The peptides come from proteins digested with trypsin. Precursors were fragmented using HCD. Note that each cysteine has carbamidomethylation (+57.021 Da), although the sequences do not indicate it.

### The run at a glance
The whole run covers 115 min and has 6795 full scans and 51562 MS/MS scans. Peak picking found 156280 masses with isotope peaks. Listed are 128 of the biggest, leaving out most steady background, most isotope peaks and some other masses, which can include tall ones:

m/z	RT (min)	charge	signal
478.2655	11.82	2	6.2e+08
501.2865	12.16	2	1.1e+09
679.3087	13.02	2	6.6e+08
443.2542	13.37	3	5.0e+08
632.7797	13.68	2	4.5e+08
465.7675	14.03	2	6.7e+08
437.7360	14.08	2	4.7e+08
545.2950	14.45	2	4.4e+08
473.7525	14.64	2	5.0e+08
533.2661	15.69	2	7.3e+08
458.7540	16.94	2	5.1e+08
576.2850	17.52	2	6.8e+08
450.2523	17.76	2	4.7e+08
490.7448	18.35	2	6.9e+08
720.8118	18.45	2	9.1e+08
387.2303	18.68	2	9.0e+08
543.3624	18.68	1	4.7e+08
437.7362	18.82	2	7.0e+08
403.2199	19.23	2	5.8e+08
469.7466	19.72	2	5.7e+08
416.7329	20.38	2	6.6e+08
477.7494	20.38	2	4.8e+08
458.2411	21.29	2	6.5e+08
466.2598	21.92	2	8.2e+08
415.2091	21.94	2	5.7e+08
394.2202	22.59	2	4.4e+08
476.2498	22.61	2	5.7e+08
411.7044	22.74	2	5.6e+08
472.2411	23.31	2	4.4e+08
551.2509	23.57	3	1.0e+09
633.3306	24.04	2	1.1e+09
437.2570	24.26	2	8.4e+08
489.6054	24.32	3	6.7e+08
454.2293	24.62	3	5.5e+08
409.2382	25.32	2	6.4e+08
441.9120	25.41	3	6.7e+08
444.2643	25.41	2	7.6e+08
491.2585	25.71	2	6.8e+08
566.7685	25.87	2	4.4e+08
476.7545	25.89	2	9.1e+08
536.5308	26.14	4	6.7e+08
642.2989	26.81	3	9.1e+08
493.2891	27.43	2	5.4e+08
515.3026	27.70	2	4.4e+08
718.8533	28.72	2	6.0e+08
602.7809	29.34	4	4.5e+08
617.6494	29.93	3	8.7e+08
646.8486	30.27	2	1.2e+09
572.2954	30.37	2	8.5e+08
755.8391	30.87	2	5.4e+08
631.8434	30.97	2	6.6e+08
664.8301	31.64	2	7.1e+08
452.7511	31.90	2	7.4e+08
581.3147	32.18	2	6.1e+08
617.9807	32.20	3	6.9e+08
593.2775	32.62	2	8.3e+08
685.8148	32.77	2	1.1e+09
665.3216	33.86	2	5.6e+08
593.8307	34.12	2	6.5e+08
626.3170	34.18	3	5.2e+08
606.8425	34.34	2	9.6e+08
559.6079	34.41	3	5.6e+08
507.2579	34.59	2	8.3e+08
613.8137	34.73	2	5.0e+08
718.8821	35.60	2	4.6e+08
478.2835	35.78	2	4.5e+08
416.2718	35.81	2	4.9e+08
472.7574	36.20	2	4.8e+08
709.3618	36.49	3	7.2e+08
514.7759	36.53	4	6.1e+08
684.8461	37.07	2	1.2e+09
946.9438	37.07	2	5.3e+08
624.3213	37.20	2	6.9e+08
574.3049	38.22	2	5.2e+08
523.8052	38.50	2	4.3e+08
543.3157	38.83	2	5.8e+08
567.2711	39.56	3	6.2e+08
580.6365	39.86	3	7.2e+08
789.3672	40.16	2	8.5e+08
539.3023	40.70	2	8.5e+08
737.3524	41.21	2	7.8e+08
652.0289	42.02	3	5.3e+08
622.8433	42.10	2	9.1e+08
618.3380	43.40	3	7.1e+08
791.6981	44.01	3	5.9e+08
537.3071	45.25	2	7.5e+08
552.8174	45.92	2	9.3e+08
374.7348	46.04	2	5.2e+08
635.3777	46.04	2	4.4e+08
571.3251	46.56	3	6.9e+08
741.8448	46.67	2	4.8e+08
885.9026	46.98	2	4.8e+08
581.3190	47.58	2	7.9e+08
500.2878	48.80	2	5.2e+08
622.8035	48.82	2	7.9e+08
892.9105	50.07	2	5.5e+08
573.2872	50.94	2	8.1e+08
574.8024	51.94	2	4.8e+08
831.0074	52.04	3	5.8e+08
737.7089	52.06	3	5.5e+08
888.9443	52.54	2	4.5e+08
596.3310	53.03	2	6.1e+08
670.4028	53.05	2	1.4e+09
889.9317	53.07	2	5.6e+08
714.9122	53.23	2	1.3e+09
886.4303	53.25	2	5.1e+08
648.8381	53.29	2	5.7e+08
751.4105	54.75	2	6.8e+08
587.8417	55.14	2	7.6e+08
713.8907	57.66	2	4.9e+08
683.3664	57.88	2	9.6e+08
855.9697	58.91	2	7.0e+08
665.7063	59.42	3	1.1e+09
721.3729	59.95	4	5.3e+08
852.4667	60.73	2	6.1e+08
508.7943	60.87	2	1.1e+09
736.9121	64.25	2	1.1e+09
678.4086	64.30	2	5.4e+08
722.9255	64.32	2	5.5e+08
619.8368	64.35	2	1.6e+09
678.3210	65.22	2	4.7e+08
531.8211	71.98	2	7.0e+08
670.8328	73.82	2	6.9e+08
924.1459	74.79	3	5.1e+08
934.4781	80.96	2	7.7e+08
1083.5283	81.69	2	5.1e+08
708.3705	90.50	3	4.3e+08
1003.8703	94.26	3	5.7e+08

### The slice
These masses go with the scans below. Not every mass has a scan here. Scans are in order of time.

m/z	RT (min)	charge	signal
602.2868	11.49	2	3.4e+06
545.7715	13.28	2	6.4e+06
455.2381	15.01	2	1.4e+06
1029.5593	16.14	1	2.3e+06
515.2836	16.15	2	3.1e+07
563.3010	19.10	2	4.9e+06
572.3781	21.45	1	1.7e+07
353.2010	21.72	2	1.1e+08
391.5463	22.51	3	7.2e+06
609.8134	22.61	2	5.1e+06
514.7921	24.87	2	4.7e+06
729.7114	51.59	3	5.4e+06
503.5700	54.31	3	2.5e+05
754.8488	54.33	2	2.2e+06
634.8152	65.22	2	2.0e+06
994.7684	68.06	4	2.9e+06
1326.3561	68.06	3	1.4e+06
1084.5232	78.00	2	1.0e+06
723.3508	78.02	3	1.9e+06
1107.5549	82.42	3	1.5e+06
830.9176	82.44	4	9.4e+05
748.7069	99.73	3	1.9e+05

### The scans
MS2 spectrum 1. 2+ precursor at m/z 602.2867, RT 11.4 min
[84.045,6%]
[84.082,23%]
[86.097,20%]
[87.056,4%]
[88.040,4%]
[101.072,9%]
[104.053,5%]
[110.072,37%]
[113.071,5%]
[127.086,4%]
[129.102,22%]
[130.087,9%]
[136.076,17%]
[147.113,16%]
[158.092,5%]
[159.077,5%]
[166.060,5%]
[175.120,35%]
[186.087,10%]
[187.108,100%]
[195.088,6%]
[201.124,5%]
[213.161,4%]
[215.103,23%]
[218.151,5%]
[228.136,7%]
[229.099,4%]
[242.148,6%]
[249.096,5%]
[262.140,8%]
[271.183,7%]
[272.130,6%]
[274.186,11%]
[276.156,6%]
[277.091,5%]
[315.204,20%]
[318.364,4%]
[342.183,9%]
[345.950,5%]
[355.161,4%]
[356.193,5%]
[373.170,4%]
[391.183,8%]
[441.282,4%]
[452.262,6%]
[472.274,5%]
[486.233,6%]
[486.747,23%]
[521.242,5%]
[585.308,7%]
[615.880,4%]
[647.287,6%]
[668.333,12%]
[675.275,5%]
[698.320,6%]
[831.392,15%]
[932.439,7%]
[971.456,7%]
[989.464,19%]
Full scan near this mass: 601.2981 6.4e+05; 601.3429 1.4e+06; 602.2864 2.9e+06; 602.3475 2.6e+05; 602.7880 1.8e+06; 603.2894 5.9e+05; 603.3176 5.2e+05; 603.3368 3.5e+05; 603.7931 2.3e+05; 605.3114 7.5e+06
Likeliest peptide: DVGTYSEHPAK
Est. probability: 99%
Peak annotations: 187.108: a2, 110.072: Imm-H, 84.082: Imm-K-17, 215.103: b2, 129.102: y1-18, 315.204: y3, 989.464: y9, 136.076: Imm-Y, 147.113: y1, 831.392: y7, 668.333: y6, 130.087: y1-17, 971.456: y9-18, 932.439: y8, 452.262: y4, 486.233: y9-18^2, 84.045: Imm-E-18, 201.124: y2-17, 218.151: y2, 159.077: GT internal, 355.161: b4-18, 88.040: a1, 373.170: b4

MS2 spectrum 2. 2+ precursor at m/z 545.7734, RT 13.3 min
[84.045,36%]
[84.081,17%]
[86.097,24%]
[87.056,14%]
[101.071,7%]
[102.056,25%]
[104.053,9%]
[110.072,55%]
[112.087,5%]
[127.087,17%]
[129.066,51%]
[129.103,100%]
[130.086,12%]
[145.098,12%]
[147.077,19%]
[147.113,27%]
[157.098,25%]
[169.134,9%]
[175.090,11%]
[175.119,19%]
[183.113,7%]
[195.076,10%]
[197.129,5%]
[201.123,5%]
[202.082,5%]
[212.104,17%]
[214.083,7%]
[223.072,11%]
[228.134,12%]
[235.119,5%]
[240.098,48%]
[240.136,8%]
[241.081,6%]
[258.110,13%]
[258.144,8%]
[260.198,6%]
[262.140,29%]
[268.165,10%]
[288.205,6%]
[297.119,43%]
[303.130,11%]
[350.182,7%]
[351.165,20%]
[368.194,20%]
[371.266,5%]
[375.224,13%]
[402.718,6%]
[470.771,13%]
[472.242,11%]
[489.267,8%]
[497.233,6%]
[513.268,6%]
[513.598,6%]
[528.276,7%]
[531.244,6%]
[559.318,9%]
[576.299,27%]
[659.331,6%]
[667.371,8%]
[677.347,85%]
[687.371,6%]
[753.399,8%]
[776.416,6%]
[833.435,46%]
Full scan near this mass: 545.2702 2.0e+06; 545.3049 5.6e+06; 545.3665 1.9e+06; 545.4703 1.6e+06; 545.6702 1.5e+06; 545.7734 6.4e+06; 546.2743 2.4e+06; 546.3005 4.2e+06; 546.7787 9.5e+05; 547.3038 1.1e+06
Likeliest peptide: EQGVTSNLDK
Est. probability: 99%
Peak annotations: 129.103: y1-18, 677.347: y6, 240.098: b2-18, 833.435: y8, 297.119: b3-18, 84.045: Imm-E-18, 262.140: y2, 147.113: y1, 576.299: y5, 102.056: a1, 86.097: Imm-L/I, 84.081: Imm-K-17, 87.056: Imm-N, 258.110: b2, 375.224: y3, 130.086: y1-17, 303.130: TSN internal, 472.242: y4-17, 240.136: GVT-18 internal, 489.267: y4, 258.144: GVT internal, 101.071: Imm-Q, 776.416: y7, 241.081: b2-17, 497.233: b5-18, 659.331: y6-18

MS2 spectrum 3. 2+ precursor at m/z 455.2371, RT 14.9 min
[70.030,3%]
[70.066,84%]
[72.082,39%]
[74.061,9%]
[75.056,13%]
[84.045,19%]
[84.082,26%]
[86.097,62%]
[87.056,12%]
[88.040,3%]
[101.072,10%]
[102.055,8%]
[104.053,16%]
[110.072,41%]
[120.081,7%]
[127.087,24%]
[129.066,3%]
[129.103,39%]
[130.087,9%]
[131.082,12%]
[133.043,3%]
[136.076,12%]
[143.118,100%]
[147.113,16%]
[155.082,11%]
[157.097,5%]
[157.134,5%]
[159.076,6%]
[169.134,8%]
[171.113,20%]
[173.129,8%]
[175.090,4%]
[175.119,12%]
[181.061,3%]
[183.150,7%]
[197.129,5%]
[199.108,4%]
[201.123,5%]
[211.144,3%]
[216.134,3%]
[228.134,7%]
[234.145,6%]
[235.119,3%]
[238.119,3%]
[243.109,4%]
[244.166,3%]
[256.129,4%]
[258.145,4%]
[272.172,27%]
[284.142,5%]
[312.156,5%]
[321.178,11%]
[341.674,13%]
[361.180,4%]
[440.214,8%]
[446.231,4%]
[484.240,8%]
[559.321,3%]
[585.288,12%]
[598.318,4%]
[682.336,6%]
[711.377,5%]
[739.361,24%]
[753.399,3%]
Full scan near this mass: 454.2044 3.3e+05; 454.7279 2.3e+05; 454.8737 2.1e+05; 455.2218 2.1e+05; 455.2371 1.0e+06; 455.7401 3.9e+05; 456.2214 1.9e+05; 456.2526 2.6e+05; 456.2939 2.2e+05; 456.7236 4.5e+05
Likeliest peptide: GIGPTYSSK
Est. probability: 99%
Peak annotations: 143.118: a2, 70.066: Imm-P, 86.097: Imm-L/I, 129.103: y1-18, 84.082: Imm-K-17, 739.361: y7, 127.087: GP-28 internal, 171.113: b2, 147.113: y1, 341.674: y6^2, 136.076: Imm-Y, 585.288: y5, 155.082: GP internal, 321.178: y3, 130.087: y1-17, 74.061: Imm-T, 484.240: y4, 228.134: b3, 682.336: y6, 234.145: y2, 284.142: y5-18^2, 446.231: prec-18^2, 256.129: GPT internal, 199.108: PT internal, 361.180: y7-18^2, 238.119: GPT-18 internal, 216.134: y2-18

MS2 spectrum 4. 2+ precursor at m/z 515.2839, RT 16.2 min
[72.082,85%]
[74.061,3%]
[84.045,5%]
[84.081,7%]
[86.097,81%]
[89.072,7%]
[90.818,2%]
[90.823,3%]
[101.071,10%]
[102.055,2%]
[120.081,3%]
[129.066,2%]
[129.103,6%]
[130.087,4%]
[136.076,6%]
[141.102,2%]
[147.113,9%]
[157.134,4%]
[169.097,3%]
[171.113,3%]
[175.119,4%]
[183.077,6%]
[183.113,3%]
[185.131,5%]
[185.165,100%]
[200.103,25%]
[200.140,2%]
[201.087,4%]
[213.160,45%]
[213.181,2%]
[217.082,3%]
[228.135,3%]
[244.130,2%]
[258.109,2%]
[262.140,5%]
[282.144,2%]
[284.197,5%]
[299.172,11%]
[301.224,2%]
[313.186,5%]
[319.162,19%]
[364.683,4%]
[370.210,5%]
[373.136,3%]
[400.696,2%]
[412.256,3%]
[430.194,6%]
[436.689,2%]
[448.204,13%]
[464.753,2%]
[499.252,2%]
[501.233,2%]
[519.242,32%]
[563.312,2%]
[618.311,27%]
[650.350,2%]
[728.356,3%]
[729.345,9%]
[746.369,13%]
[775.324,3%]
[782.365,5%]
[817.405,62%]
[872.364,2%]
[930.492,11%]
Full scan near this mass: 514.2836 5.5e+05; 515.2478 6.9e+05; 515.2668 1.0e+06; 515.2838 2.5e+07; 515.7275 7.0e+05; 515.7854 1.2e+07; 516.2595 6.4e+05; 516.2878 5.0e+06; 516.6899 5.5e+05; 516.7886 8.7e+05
Likeliest peptide: VLAQVAEGDK
Est. probability: 99%
Peak annotations: 185.165: a2, 72.082: Imm-V, 86.097: Imm-L/I, 817.405: y8, 213.160: b2, 519.242: y5, 618.311: y6, 200.103: AQ internal, 319.162: y3, 746.369: y7, 448.204: y4, 299.172: AQV internal, 930.492: y9, 101.071: Imm-Q, 147.113: y1, 729.345: y7-17, 84.081: Imm-K-17, 430.194: y4-18, 183.077: AE-18 internal, 129.103: y1-18, 284.197: b3, 313.186: LAQ internal, 185.131: LA internal, 84.045: Imm-E-18, 370.210: AQVA internal, 262.140: y2, 201.087: AE internal, 157.134: LA-28 internal, 130.087: y1-17, 364.683: y7-18^2, 171.113: VA internal, 728.356: y7-18, 412.256: b4, 373.136: AEGD internal, 228.135: QV internal, 102.055: Imm-E, 200.140: QV-28 internal, 244.130: y2-18, 400.696: y8-17^2, 258.109: AEG internal, 501.233: y5-18

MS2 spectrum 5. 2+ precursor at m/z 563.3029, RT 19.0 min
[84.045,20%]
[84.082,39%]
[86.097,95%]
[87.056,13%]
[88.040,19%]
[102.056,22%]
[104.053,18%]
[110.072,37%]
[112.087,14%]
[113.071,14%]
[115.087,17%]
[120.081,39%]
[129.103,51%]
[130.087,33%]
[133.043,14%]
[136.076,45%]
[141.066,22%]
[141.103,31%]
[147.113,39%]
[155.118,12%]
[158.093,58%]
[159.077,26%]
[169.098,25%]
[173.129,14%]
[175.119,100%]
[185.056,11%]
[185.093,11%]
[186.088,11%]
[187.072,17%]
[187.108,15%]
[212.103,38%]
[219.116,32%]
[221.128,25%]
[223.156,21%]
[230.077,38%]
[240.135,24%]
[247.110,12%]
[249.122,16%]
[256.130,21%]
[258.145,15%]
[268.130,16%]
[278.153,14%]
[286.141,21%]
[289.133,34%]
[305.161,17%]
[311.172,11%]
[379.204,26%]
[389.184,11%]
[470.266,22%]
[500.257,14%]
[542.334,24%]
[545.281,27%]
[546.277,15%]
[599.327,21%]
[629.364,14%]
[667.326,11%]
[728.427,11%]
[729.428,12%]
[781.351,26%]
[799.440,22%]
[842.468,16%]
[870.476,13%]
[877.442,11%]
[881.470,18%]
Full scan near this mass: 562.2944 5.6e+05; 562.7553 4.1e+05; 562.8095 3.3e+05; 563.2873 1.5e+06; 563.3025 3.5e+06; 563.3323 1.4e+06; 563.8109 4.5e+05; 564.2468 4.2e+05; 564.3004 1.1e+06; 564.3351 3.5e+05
Likeliest peptide: SAPASLVNNPR
Est. probability: 90%
Peak annotations: 175.119: y1, 86.097: Imm-L/I, 158.093: y1-17, 159.077: b2, 240.135: APA internal, 799.440: y7, 141.066: b2-18, 256.130: b3, 599.327: y5, 500.257: y4, 112.087: Imm-R-17, 870.476: y8, 87.056: Imm-N

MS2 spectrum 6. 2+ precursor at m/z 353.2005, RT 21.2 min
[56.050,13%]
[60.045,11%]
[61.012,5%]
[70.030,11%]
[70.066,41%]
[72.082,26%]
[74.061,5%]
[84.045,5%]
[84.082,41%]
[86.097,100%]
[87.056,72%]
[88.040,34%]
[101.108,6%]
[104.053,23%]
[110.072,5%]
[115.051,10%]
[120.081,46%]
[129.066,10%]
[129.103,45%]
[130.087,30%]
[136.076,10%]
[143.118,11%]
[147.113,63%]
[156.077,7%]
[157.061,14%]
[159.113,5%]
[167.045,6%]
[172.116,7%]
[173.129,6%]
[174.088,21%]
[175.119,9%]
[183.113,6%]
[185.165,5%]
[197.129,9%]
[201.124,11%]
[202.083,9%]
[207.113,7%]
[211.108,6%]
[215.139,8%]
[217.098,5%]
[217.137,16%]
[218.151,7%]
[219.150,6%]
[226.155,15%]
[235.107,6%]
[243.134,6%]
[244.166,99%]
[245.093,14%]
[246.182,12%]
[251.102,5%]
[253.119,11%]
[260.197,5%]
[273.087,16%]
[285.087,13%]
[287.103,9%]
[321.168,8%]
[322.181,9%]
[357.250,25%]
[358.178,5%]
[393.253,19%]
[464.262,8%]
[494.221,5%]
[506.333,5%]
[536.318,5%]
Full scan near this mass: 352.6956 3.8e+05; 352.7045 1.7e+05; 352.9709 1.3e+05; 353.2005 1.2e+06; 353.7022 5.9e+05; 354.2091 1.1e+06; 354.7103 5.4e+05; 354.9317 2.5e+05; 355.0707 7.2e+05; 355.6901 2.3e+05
Likeliest peptide: no confident match

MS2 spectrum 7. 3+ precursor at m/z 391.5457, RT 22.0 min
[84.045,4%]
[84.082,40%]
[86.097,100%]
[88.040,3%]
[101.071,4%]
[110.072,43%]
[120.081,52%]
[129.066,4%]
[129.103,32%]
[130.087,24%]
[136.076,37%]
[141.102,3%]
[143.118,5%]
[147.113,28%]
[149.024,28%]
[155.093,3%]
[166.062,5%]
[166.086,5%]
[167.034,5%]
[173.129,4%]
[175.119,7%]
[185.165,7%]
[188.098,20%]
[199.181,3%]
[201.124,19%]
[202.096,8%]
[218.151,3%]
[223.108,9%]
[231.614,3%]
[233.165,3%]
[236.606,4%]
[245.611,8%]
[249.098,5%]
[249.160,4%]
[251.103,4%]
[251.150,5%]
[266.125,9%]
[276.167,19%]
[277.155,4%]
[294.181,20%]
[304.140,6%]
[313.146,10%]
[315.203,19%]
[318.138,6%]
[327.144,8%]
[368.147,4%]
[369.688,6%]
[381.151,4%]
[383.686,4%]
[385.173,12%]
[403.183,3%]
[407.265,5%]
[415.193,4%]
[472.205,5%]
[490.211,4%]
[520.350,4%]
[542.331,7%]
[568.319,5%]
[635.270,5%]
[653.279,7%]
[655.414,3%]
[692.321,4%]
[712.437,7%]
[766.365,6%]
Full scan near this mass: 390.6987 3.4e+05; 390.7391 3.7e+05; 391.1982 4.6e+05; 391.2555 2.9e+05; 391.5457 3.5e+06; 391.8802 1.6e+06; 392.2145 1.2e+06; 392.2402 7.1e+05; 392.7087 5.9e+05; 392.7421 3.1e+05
Likeliest peptide: HQHSYIIFK
Est. probability: 99%
Peak annotations: 86.097: Imm-L/I, 120.081: Imm-F, 110.072: Imm-H, 84.082: Imm-K-17, 136.076: Imm-Y, 129.103: y1-18, 147.113: y1, 130.087: y1-17, 294.181: y2, 385.173: b3-18, 266.125: b2, 223.108: SY-28 internal, 327.144: b5^2, 202.096: b3^2, 245.611: b4^2, 653.279: b5, 766.365: b6, 318.138: b5-18^2, 249.098: b2-17, 407.265: y3, 635.270: b5-18, 472.205: b4-18, 490.211: b4, 84.045: Imm-Q-17, 101.071: Imm-Q, 236.606: b4-18^2, 251.103: SY internal, 520.350: y4, 277.155: y2-17, 383.686: b6^2, 403.183: b3
Probably mixed in: AGLNLPAK, 2+, precursor 392.24. Ions: 129.066: b2, 218.151: y2, 315.203: y3, 542.331: y5, 655.414: y6, 712.437: y7

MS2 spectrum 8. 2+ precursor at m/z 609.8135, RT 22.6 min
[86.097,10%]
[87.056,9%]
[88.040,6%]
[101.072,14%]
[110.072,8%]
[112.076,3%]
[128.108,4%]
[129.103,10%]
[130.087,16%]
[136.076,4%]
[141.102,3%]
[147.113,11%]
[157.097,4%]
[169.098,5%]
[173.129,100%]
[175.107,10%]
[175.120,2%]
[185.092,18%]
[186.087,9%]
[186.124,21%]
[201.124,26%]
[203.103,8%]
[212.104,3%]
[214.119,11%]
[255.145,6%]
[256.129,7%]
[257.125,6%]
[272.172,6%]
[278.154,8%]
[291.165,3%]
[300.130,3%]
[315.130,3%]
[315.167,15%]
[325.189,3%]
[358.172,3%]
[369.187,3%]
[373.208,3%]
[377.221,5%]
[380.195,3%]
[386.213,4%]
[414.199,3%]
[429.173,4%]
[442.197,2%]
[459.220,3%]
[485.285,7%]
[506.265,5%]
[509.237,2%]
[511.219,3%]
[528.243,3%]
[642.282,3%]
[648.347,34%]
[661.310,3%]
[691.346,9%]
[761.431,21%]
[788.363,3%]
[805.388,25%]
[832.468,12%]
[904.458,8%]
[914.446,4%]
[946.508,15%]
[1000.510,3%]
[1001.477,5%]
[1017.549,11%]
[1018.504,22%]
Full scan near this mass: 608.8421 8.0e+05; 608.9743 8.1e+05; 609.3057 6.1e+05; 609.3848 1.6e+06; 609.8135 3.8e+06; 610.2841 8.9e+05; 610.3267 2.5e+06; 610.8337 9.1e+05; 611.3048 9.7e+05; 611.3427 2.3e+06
Likeliest peptide: TVNVNGQEVMK
Est. probability: 99%
Peak annotations: 173.129: a2, 201.124: b2, 805.388: y7, 1018.504: y9, 186.124: VN-28 internal, 130.087: y1-17, 315.167: b3, 101.072: Imm-Q, 214.119: VN internal, 147.113: y1, 129.103: y1-18, 186.087: GQ internal, 691.346: y6, 87.056: Imm-N, 278.154: y2, 904.458: y8, 1001.477: y9-17, 506.265: y4, 377.221: y3, 429.173: NGQE internal, 788.363: y7-17, 315.130: GQE internal, 300.130: NGQ internal, 414.199: GQEV internal

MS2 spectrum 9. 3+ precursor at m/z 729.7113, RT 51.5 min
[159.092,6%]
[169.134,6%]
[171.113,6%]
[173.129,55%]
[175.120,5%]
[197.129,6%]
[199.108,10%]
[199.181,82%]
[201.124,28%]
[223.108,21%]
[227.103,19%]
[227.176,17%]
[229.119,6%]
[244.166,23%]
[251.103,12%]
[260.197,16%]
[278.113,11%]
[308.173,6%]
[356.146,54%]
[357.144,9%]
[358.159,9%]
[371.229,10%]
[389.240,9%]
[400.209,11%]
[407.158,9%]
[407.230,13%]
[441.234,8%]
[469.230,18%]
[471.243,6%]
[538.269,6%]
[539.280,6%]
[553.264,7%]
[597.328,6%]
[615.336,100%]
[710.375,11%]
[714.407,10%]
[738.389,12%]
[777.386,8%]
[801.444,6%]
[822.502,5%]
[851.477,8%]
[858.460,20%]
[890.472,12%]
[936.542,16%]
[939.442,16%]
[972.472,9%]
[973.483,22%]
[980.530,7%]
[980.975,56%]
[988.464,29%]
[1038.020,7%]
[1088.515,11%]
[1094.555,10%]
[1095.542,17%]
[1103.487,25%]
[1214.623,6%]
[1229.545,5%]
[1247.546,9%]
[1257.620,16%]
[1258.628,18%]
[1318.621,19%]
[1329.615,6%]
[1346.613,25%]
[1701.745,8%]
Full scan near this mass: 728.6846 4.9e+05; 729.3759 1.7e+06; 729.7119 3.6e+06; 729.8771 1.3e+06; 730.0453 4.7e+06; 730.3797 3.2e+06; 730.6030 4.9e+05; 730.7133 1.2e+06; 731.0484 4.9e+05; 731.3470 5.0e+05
Likeliest peptide: LIGWRPVNYDDGSVPEEIK
Est. probability: 99%
Peak annotations: 615.336: y5, 199.181: a2, 980.975: y17^2, 356.146: PEE internal, 973.483: y9, 858.460: y8, 469.230: PEEI internal, 227.176: b2, 936.542: b8, 260.197: y2, 400.209: GWR internal, 1088.515: y10, 371.229: y3-18, 714.407: y6, 972.472: y17-17^2, 389.240: y3, 597.328: y5-18, 308.173: y5^2, 801.444: y7, 1214.623: b10, 159.092: Imm-W, 822.502: b7

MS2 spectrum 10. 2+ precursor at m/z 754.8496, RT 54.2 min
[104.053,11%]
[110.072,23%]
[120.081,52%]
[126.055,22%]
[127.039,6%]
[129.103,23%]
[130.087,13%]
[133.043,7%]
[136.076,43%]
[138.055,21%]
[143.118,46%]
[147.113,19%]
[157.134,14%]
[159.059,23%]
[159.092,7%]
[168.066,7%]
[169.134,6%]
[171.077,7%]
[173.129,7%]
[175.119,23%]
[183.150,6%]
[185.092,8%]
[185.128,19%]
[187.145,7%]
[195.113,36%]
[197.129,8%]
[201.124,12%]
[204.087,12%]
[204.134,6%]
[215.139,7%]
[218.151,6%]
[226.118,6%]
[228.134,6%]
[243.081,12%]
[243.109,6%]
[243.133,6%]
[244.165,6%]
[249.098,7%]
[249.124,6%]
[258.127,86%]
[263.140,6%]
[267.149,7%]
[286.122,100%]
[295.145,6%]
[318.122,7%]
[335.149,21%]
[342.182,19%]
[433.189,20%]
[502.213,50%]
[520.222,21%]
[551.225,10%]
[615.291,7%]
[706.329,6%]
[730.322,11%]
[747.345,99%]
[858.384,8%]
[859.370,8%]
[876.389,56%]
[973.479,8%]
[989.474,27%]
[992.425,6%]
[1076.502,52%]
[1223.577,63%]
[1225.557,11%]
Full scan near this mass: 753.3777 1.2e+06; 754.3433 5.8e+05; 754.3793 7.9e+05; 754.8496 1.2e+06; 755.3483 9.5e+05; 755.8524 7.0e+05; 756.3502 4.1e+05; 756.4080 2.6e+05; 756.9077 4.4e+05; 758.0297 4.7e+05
Likeliest peptide: [Delta:H(2)C(2)]-VCFSIEPVSECR
Est. probability: 90%
Peak annotations: 286.122: b2, 747.345: y6, 258.127: a2, 1223.577: y10, 876.389: y7, 120.081: Imm-F, 1076.502: y9, 502.213: b4-18, 989.474: y8, 175.119: y1, 335.149: y2, 520.222: b4, 433.189: b3, 201.124: SI internal, 730.322: y6-17, 551.225: y4, 197.129: PV internal, 858.384: y7-18, 859.370: y7-17, 318.122: y2-17, 133.043: Imm-C(cam), 615.291: b5-18, 215.139: IE-28 internal, 173.129: SI-28 internal, 169.134: PV-28 internal, 243.133: IE internal

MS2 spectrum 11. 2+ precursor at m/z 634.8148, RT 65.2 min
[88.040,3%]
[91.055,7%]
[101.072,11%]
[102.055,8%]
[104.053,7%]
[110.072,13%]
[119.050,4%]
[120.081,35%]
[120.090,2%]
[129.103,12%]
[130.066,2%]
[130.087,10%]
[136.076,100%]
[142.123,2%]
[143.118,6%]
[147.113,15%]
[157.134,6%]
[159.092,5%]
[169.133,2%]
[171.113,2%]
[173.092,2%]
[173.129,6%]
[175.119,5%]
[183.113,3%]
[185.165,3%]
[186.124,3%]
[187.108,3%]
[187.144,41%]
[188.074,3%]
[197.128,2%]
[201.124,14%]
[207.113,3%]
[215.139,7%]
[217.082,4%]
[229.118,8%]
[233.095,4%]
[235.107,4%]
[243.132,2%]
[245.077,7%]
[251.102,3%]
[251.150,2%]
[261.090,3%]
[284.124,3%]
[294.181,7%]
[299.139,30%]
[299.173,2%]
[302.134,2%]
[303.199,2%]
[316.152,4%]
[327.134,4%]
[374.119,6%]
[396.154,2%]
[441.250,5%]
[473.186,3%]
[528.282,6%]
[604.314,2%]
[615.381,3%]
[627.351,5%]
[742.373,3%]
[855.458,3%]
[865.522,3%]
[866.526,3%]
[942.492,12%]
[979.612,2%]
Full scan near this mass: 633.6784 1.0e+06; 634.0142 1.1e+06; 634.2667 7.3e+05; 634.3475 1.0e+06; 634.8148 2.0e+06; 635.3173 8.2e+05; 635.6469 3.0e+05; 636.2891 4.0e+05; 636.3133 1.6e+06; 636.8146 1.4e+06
Likeliest peptide: YYSLDVSFFK
Est. probability: 99%
Peak annotations: 136.076: Imm-Y, 120.081: Imm-F, 299.139: a2, 147.113: y1, 201.124: SL internal, 129.103: y1-18, 942.492: y8, 130.087: y1-17, 229.118: LD internal, 294.181: y2, 173.129: SL-28 internal, 528.282: y4, 441.250: y3, 627.351: y5, 235.107: SF internal, 316.152: SLD internal, 327.134: b2, 742.373: y6, 187.108: VS internal, 88.040: Imm-D, 284.124: DVS-18 internal, 855.458: y7, 183.113: SL-18 internal, 207.113: SF-28 internal, 251.102: YS internal, 396.154: b3-18, 302.134: DVS internal

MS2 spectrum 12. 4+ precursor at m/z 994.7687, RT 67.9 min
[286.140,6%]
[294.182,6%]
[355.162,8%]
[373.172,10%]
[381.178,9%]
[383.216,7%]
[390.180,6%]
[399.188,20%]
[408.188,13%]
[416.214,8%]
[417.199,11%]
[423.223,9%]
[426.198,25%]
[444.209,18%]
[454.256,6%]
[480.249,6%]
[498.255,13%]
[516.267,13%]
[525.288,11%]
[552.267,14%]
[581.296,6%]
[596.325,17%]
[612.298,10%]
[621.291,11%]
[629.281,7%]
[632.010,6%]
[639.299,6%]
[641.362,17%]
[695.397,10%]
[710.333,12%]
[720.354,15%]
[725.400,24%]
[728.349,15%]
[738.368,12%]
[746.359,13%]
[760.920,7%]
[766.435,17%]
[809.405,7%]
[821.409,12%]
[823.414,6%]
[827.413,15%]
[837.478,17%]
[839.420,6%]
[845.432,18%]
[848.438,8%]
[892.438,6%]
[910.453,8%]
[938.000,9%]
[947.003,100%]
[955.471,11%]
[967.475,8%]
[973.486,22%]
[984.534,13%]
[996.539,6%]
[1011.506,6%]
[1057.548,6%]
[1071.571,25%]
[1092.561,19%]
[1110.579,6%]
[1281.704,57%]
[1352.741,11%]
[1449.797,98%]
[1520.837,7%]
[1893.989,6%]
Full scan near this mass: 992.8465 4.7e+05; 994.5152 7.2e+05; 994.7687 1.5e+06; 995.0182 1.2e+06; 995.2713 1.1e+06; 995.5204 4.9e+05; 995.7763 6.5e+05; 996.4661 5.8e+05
Likeliest peptide: VDTTVTEVQPPVEESVTATVPTSSAPAPISFAAVAAAAHR as its M+1 isotope
Est. probability: 99%
Peak annotations: 947.003: y20^2, 1449.797: y15, 1281.704: y13, 1071.571: y11, 725.400: y15^2, 973.486: b9, 399.188: b4-18, 444.209: PTSSA internal, 845.432: b8, 596.325: y6, 641.362: y13^2, 766.435: y8, 837.478: y9, 728.349: b7-18, 827.413: b8-18, 552.267: PPVEE internal, 746.359: b7, 498.255: b5-18, 984.534: y10, 516.267: b5, 1352.741: y14, 525.288: y5, 417.199: b4, 955.471: b9-18, 373.172: PTSS internal, 695.397: y7, 423.223: PPVE internal, 938.000: y20-18^2, 1520.837: y16, 383.216: y3, 760.920: y16^2, 639.299: PPVEES internal, 996.539: y21^2, 286.140: PTS internal, 454.256: y4, 294.182: PPV internal

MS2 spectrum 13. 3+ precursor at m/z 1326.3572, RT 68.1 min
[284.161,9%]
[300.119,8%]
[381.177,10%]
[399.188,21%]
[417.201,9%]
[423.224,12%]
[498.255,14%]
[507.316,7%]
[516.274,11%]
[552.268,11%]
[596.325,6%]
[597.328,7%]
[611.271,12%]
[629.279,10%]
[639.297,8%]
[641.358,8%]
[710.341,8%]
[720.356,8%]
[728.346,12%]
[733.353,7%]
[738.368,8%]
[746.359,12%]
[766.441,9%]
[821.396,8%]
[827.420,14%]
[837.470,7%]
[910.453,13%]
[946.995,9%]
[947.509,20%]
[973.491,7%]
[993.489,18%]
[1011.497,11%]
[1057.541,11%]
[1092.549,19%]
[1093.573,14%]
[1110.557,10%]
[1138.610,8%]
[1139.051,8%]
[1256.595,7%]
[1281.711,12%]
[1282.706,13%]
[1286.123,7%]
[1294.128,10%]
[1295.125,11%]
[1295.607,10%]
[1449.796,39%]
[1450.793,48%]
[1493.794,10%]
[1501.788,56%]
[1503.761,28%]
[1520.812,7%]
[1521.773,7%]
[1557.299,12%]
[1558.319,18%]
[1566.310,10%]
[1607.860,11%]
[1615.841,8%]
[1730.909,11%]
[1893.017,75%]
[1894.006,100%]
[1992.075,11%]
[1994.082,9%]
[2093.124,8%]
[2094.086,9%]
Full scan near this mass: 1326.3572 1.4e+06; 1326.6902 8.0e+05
Likeliest peptide: VDTTVTEVQPPVEESVTATVPTSSAPAPISFAAVAAAAHR as its M+2 isotope
Est. probability: 80%
Alternatives: VDTTVTEVQ[Deamidated]PPVEESVTATVPTSSAPAPISFAAVAAAAHR as its M+1 isotope 10%
Peak annotations, assuming the first: 1894.006: y20 iso1, 1893.017: y20, 1501.788: y31^2, 1450.793: y15 iso1, 1449.796: y15, 399.188: b4-18, 827.420: b8-18, 498.255: b5-18, 1282.706: y13 iso1, 728.346: b7-18, 423.224: PPVE internal, 1557.299: y32-17^2, 1281.711: y13, 746.359: b7, 552.268: PPVEE internal, 1992.075: y21, 516.274: b5, 1607.860: y17, 417.201: b4, 766.441: y8, 946.995: y20^2, 2093.124: y22, 641.358: y13^2, 639.297: PPVEES internal, 973.491: b9, 597.328: y6 iso1, 1520.812: y16, 837.470: y9, 596.325: y6

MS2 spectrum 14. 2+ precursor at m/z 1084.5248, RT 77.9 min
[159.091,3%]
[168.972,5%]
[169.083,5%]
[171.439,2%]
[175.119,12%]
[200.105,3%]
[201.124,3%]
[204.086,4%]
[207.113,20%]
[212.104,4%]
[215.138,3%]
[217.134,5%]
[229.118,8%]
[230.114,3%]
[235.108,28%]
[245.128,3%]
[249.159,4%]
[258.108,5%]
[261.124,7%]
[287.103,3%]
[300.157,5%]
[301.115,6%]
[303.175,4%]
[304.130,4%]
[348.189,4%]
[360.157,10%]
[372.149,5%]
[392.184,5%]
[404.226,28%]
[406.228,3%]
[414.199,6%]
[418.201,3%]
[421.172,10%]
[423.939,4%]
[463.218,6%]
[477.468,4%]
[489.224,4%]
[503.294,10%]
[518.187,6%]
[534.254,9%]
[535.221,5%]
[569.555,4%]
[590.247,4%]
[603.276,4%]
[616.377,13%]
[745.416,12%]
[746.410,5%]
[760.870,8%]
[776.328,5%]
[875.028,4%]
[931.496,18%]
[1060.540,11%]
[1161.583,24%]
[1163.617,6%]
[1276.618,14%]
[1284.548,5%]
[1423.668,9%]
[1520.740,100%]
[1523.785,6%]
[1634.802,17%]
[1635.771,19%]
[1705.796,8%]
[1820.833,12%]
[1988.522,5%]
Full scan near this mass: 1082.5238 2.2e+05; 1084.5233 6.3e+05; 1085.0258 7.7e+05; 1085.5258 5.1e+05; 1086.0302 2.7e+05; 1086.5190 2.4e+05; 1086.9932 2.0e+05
Likeliest peptide: AYIDANPFDTEWELVTQR
Est. probability: 99%
Peak annotations: 1520.740: y12, 235.108: b2, 404.226: y3, 1161.583: y9, 207.113: a2, 931.496: y7, 1634.802: y13, 1276.618: y10, 616.377: y5, 175.119: y1, 745.416: y6, 1820.833: y15, 1060.540: y8, 360.157: PFD internal, 503.294: y4, 534.254: b5, 1423.668: y11, 760.870: y12^2, 229.118: ID internal, 1705.796: y14, 414.199: IDAN internal, 463.218: b4, 301.115: DAN internal, 300.157: IDA internal, 217.134: PF-28 internal, 776.328: PFDTEW internal, 590.247: PFDTE internal, 303.175: y2, 348.189: b3, 212.104: NP internal, 201.124: VT internal, 230.114: TQ internal, 245.128: PF internal, 159.091: Imm-W

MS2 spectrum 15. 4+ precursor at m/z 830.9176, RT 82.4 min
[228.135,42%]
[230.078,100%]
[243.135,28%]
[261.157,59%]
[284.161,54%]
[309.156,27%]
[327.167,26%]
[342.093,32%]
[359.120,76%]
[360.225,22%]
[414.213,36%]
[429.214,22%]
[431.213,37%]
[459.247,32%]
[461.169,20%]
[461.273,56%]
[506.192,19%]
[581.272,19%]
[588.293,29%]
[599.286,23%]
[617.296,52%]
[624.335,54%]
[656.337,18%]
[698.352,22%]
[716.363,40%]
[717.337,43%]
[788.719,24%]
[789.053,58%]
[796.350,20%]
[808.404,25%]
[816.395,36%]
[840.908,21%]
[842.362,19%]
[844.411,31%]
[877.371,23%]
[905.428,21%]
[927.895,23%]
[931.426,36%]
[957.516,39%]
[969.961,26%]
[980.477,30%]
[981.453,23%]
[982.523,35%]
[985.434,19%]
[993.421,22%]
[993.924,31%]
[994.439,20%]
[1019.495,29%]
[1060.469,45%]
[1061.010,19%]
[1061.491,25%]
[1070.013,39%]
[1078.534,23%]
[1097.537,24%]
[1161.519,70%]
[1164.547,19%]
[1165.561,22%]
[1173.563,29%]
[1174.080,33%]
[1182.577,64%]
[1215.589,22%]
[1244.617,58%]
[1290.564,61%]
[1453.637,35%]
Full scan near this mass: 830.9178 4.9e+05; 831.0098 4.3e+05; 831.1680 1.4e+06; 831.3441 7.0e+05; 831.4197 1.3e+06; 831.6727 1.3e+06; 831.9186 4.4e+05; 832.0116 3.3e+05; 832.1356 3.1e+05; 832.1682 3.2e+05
Likeliest peptide: STLEWVQLPQTVEEGEHIFDGSTLYTVNK
Est. probability: 99%
Peak annotations: 1182.577: y21^2, 261.157: y2, 789.053: y21^3 iso1, 1244.617: y11, 461.273: y4, 284.161: b3-18, 624.335: y5, 617.296: b5, 228.135: VQ internal, 716.363: b6, 1070.013: y19^2, 957.516: b8, 431.213: b4, 414.213: WVQ internal, 982.523: y9, 844.411: b7, 1173.563: y21-18^2, 1019.495: y18^2, 243.135: LE internal, 309.156: PQT-18 internal, 327.167: PQT internal, 969.961: y17^2, 1061.491: y19-17^2, 1097.537: y10, 788.719: y21^3, 599.286: b5-18, 1078.534: y28^3, 360.225: y3, 429.214: LEW internal, 698.352: b6-18, 840.908: y15^2, 905.428: y16^2, 1061.010: y19-18^2
Probably mixed in: DNEFMTADNYETEDVEEFHR, 3+, precursor 831.01. Ions: 230.078: b2, 359.120: b3, 459.247: y3, 506.192: b4, 588.293: y4, 717.337: y5, 931.426: y7, 1060.469: y8, 1161.519: y9, 1290.564: y10

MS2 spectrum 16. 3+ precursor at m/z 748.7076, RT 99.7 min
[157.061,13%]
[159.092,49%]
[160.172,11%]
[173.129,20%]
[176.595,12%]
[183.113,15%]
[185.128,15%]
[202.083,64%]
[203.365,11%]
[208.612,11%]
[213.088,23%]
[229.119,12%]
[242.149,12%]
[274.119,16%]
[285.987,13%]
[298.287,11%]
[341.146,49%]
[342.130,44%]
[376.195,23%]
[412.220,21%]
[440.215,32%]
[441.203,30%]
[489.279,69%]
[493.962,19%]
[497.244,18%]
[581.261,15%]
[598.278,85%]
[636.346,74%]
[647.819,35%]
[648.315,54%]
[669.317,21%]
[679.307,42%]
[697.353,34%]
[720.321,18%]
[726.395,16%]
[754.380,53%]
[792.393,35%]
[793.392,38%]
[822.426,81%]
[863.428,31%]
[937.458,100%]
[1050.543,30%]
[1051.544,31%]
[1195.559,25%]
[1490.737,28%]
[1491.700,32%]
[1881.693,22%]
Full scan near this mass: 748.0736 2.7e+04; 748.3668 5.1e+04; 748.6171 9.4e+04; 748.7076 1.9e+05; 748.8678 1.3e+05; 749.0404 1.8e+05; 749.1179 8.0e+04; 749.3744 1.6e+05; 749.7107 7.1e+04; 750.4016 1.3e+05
Likeliest peptide: SNLPENVPDEVIDWFLNSR
Est. probability: 99%
Peak annotations: 937.458: y7, 822.426: y6, 636.346: y5, 489.279: y4, 202.083: b2, 754.380: b7, 159.092: Imm-W, 341.146: PEN internal, 342.130: PDE internal, 697.353: y11^2, 440.215: PENV internal, 1051.544: y8 iso1, 441.203: VPDE internal, 1050.543: y8, 1490.737: y12, 213.088: PD internal, 376.195: y3, 412.220: b4, 229.119: EV internal

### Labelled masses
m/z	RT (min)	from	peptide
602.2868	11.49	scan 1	DVGTYSEHPAK
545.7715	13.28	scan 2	EQGVTSNLDK
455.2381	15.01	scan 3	GIGPTYSSK
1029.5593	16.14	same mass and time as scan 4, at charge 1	VLAQVAEGDK
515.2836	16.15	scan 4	VLAQVAEGDK
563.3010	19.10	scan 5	SAPASLVNNPR
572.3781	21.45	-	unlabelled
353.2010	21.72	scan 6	unlabelled
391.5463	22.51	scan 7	HQHSYIIFK
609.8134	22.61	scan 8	TVNVNGQEVMK
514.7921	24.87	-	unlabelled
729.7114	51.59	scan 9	LIGWRPVNYDDGSVPEEIK
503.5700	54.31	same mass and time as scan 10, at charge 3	[Delta:H(2)C(2)]-VCFSIEPVSECR
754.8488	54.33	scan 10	[Delta:H(2)C(2)]-VCFSIEPVSECR
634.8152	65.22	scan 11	YYSLDVSFFK
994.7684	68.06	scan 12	VDTTVTEVQPPVEESVTATVPTSSAPAPISFAAVAAAAHR as its M+1 isotope
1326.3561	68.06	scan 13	VDTTVTEVQPPVEESVTATVPTSSAPAPISFAAVAAAAHR as its M+2 isotope (uncertain)
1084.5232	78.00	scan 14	AYIDANPFDTEWELVTQR
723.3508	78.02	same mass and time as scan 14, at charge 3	AYIDANPFDTEWELVTQR
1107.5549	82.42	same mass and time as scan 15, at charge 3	STLEWVQLPQTVEEGEHIFDGSTLYTVNK
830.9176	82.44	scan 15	STLEWVQLPQTVEEGEHIFDGSTLYTVNK
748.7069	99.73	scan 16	SNLPENVPDEVIDWFLNSR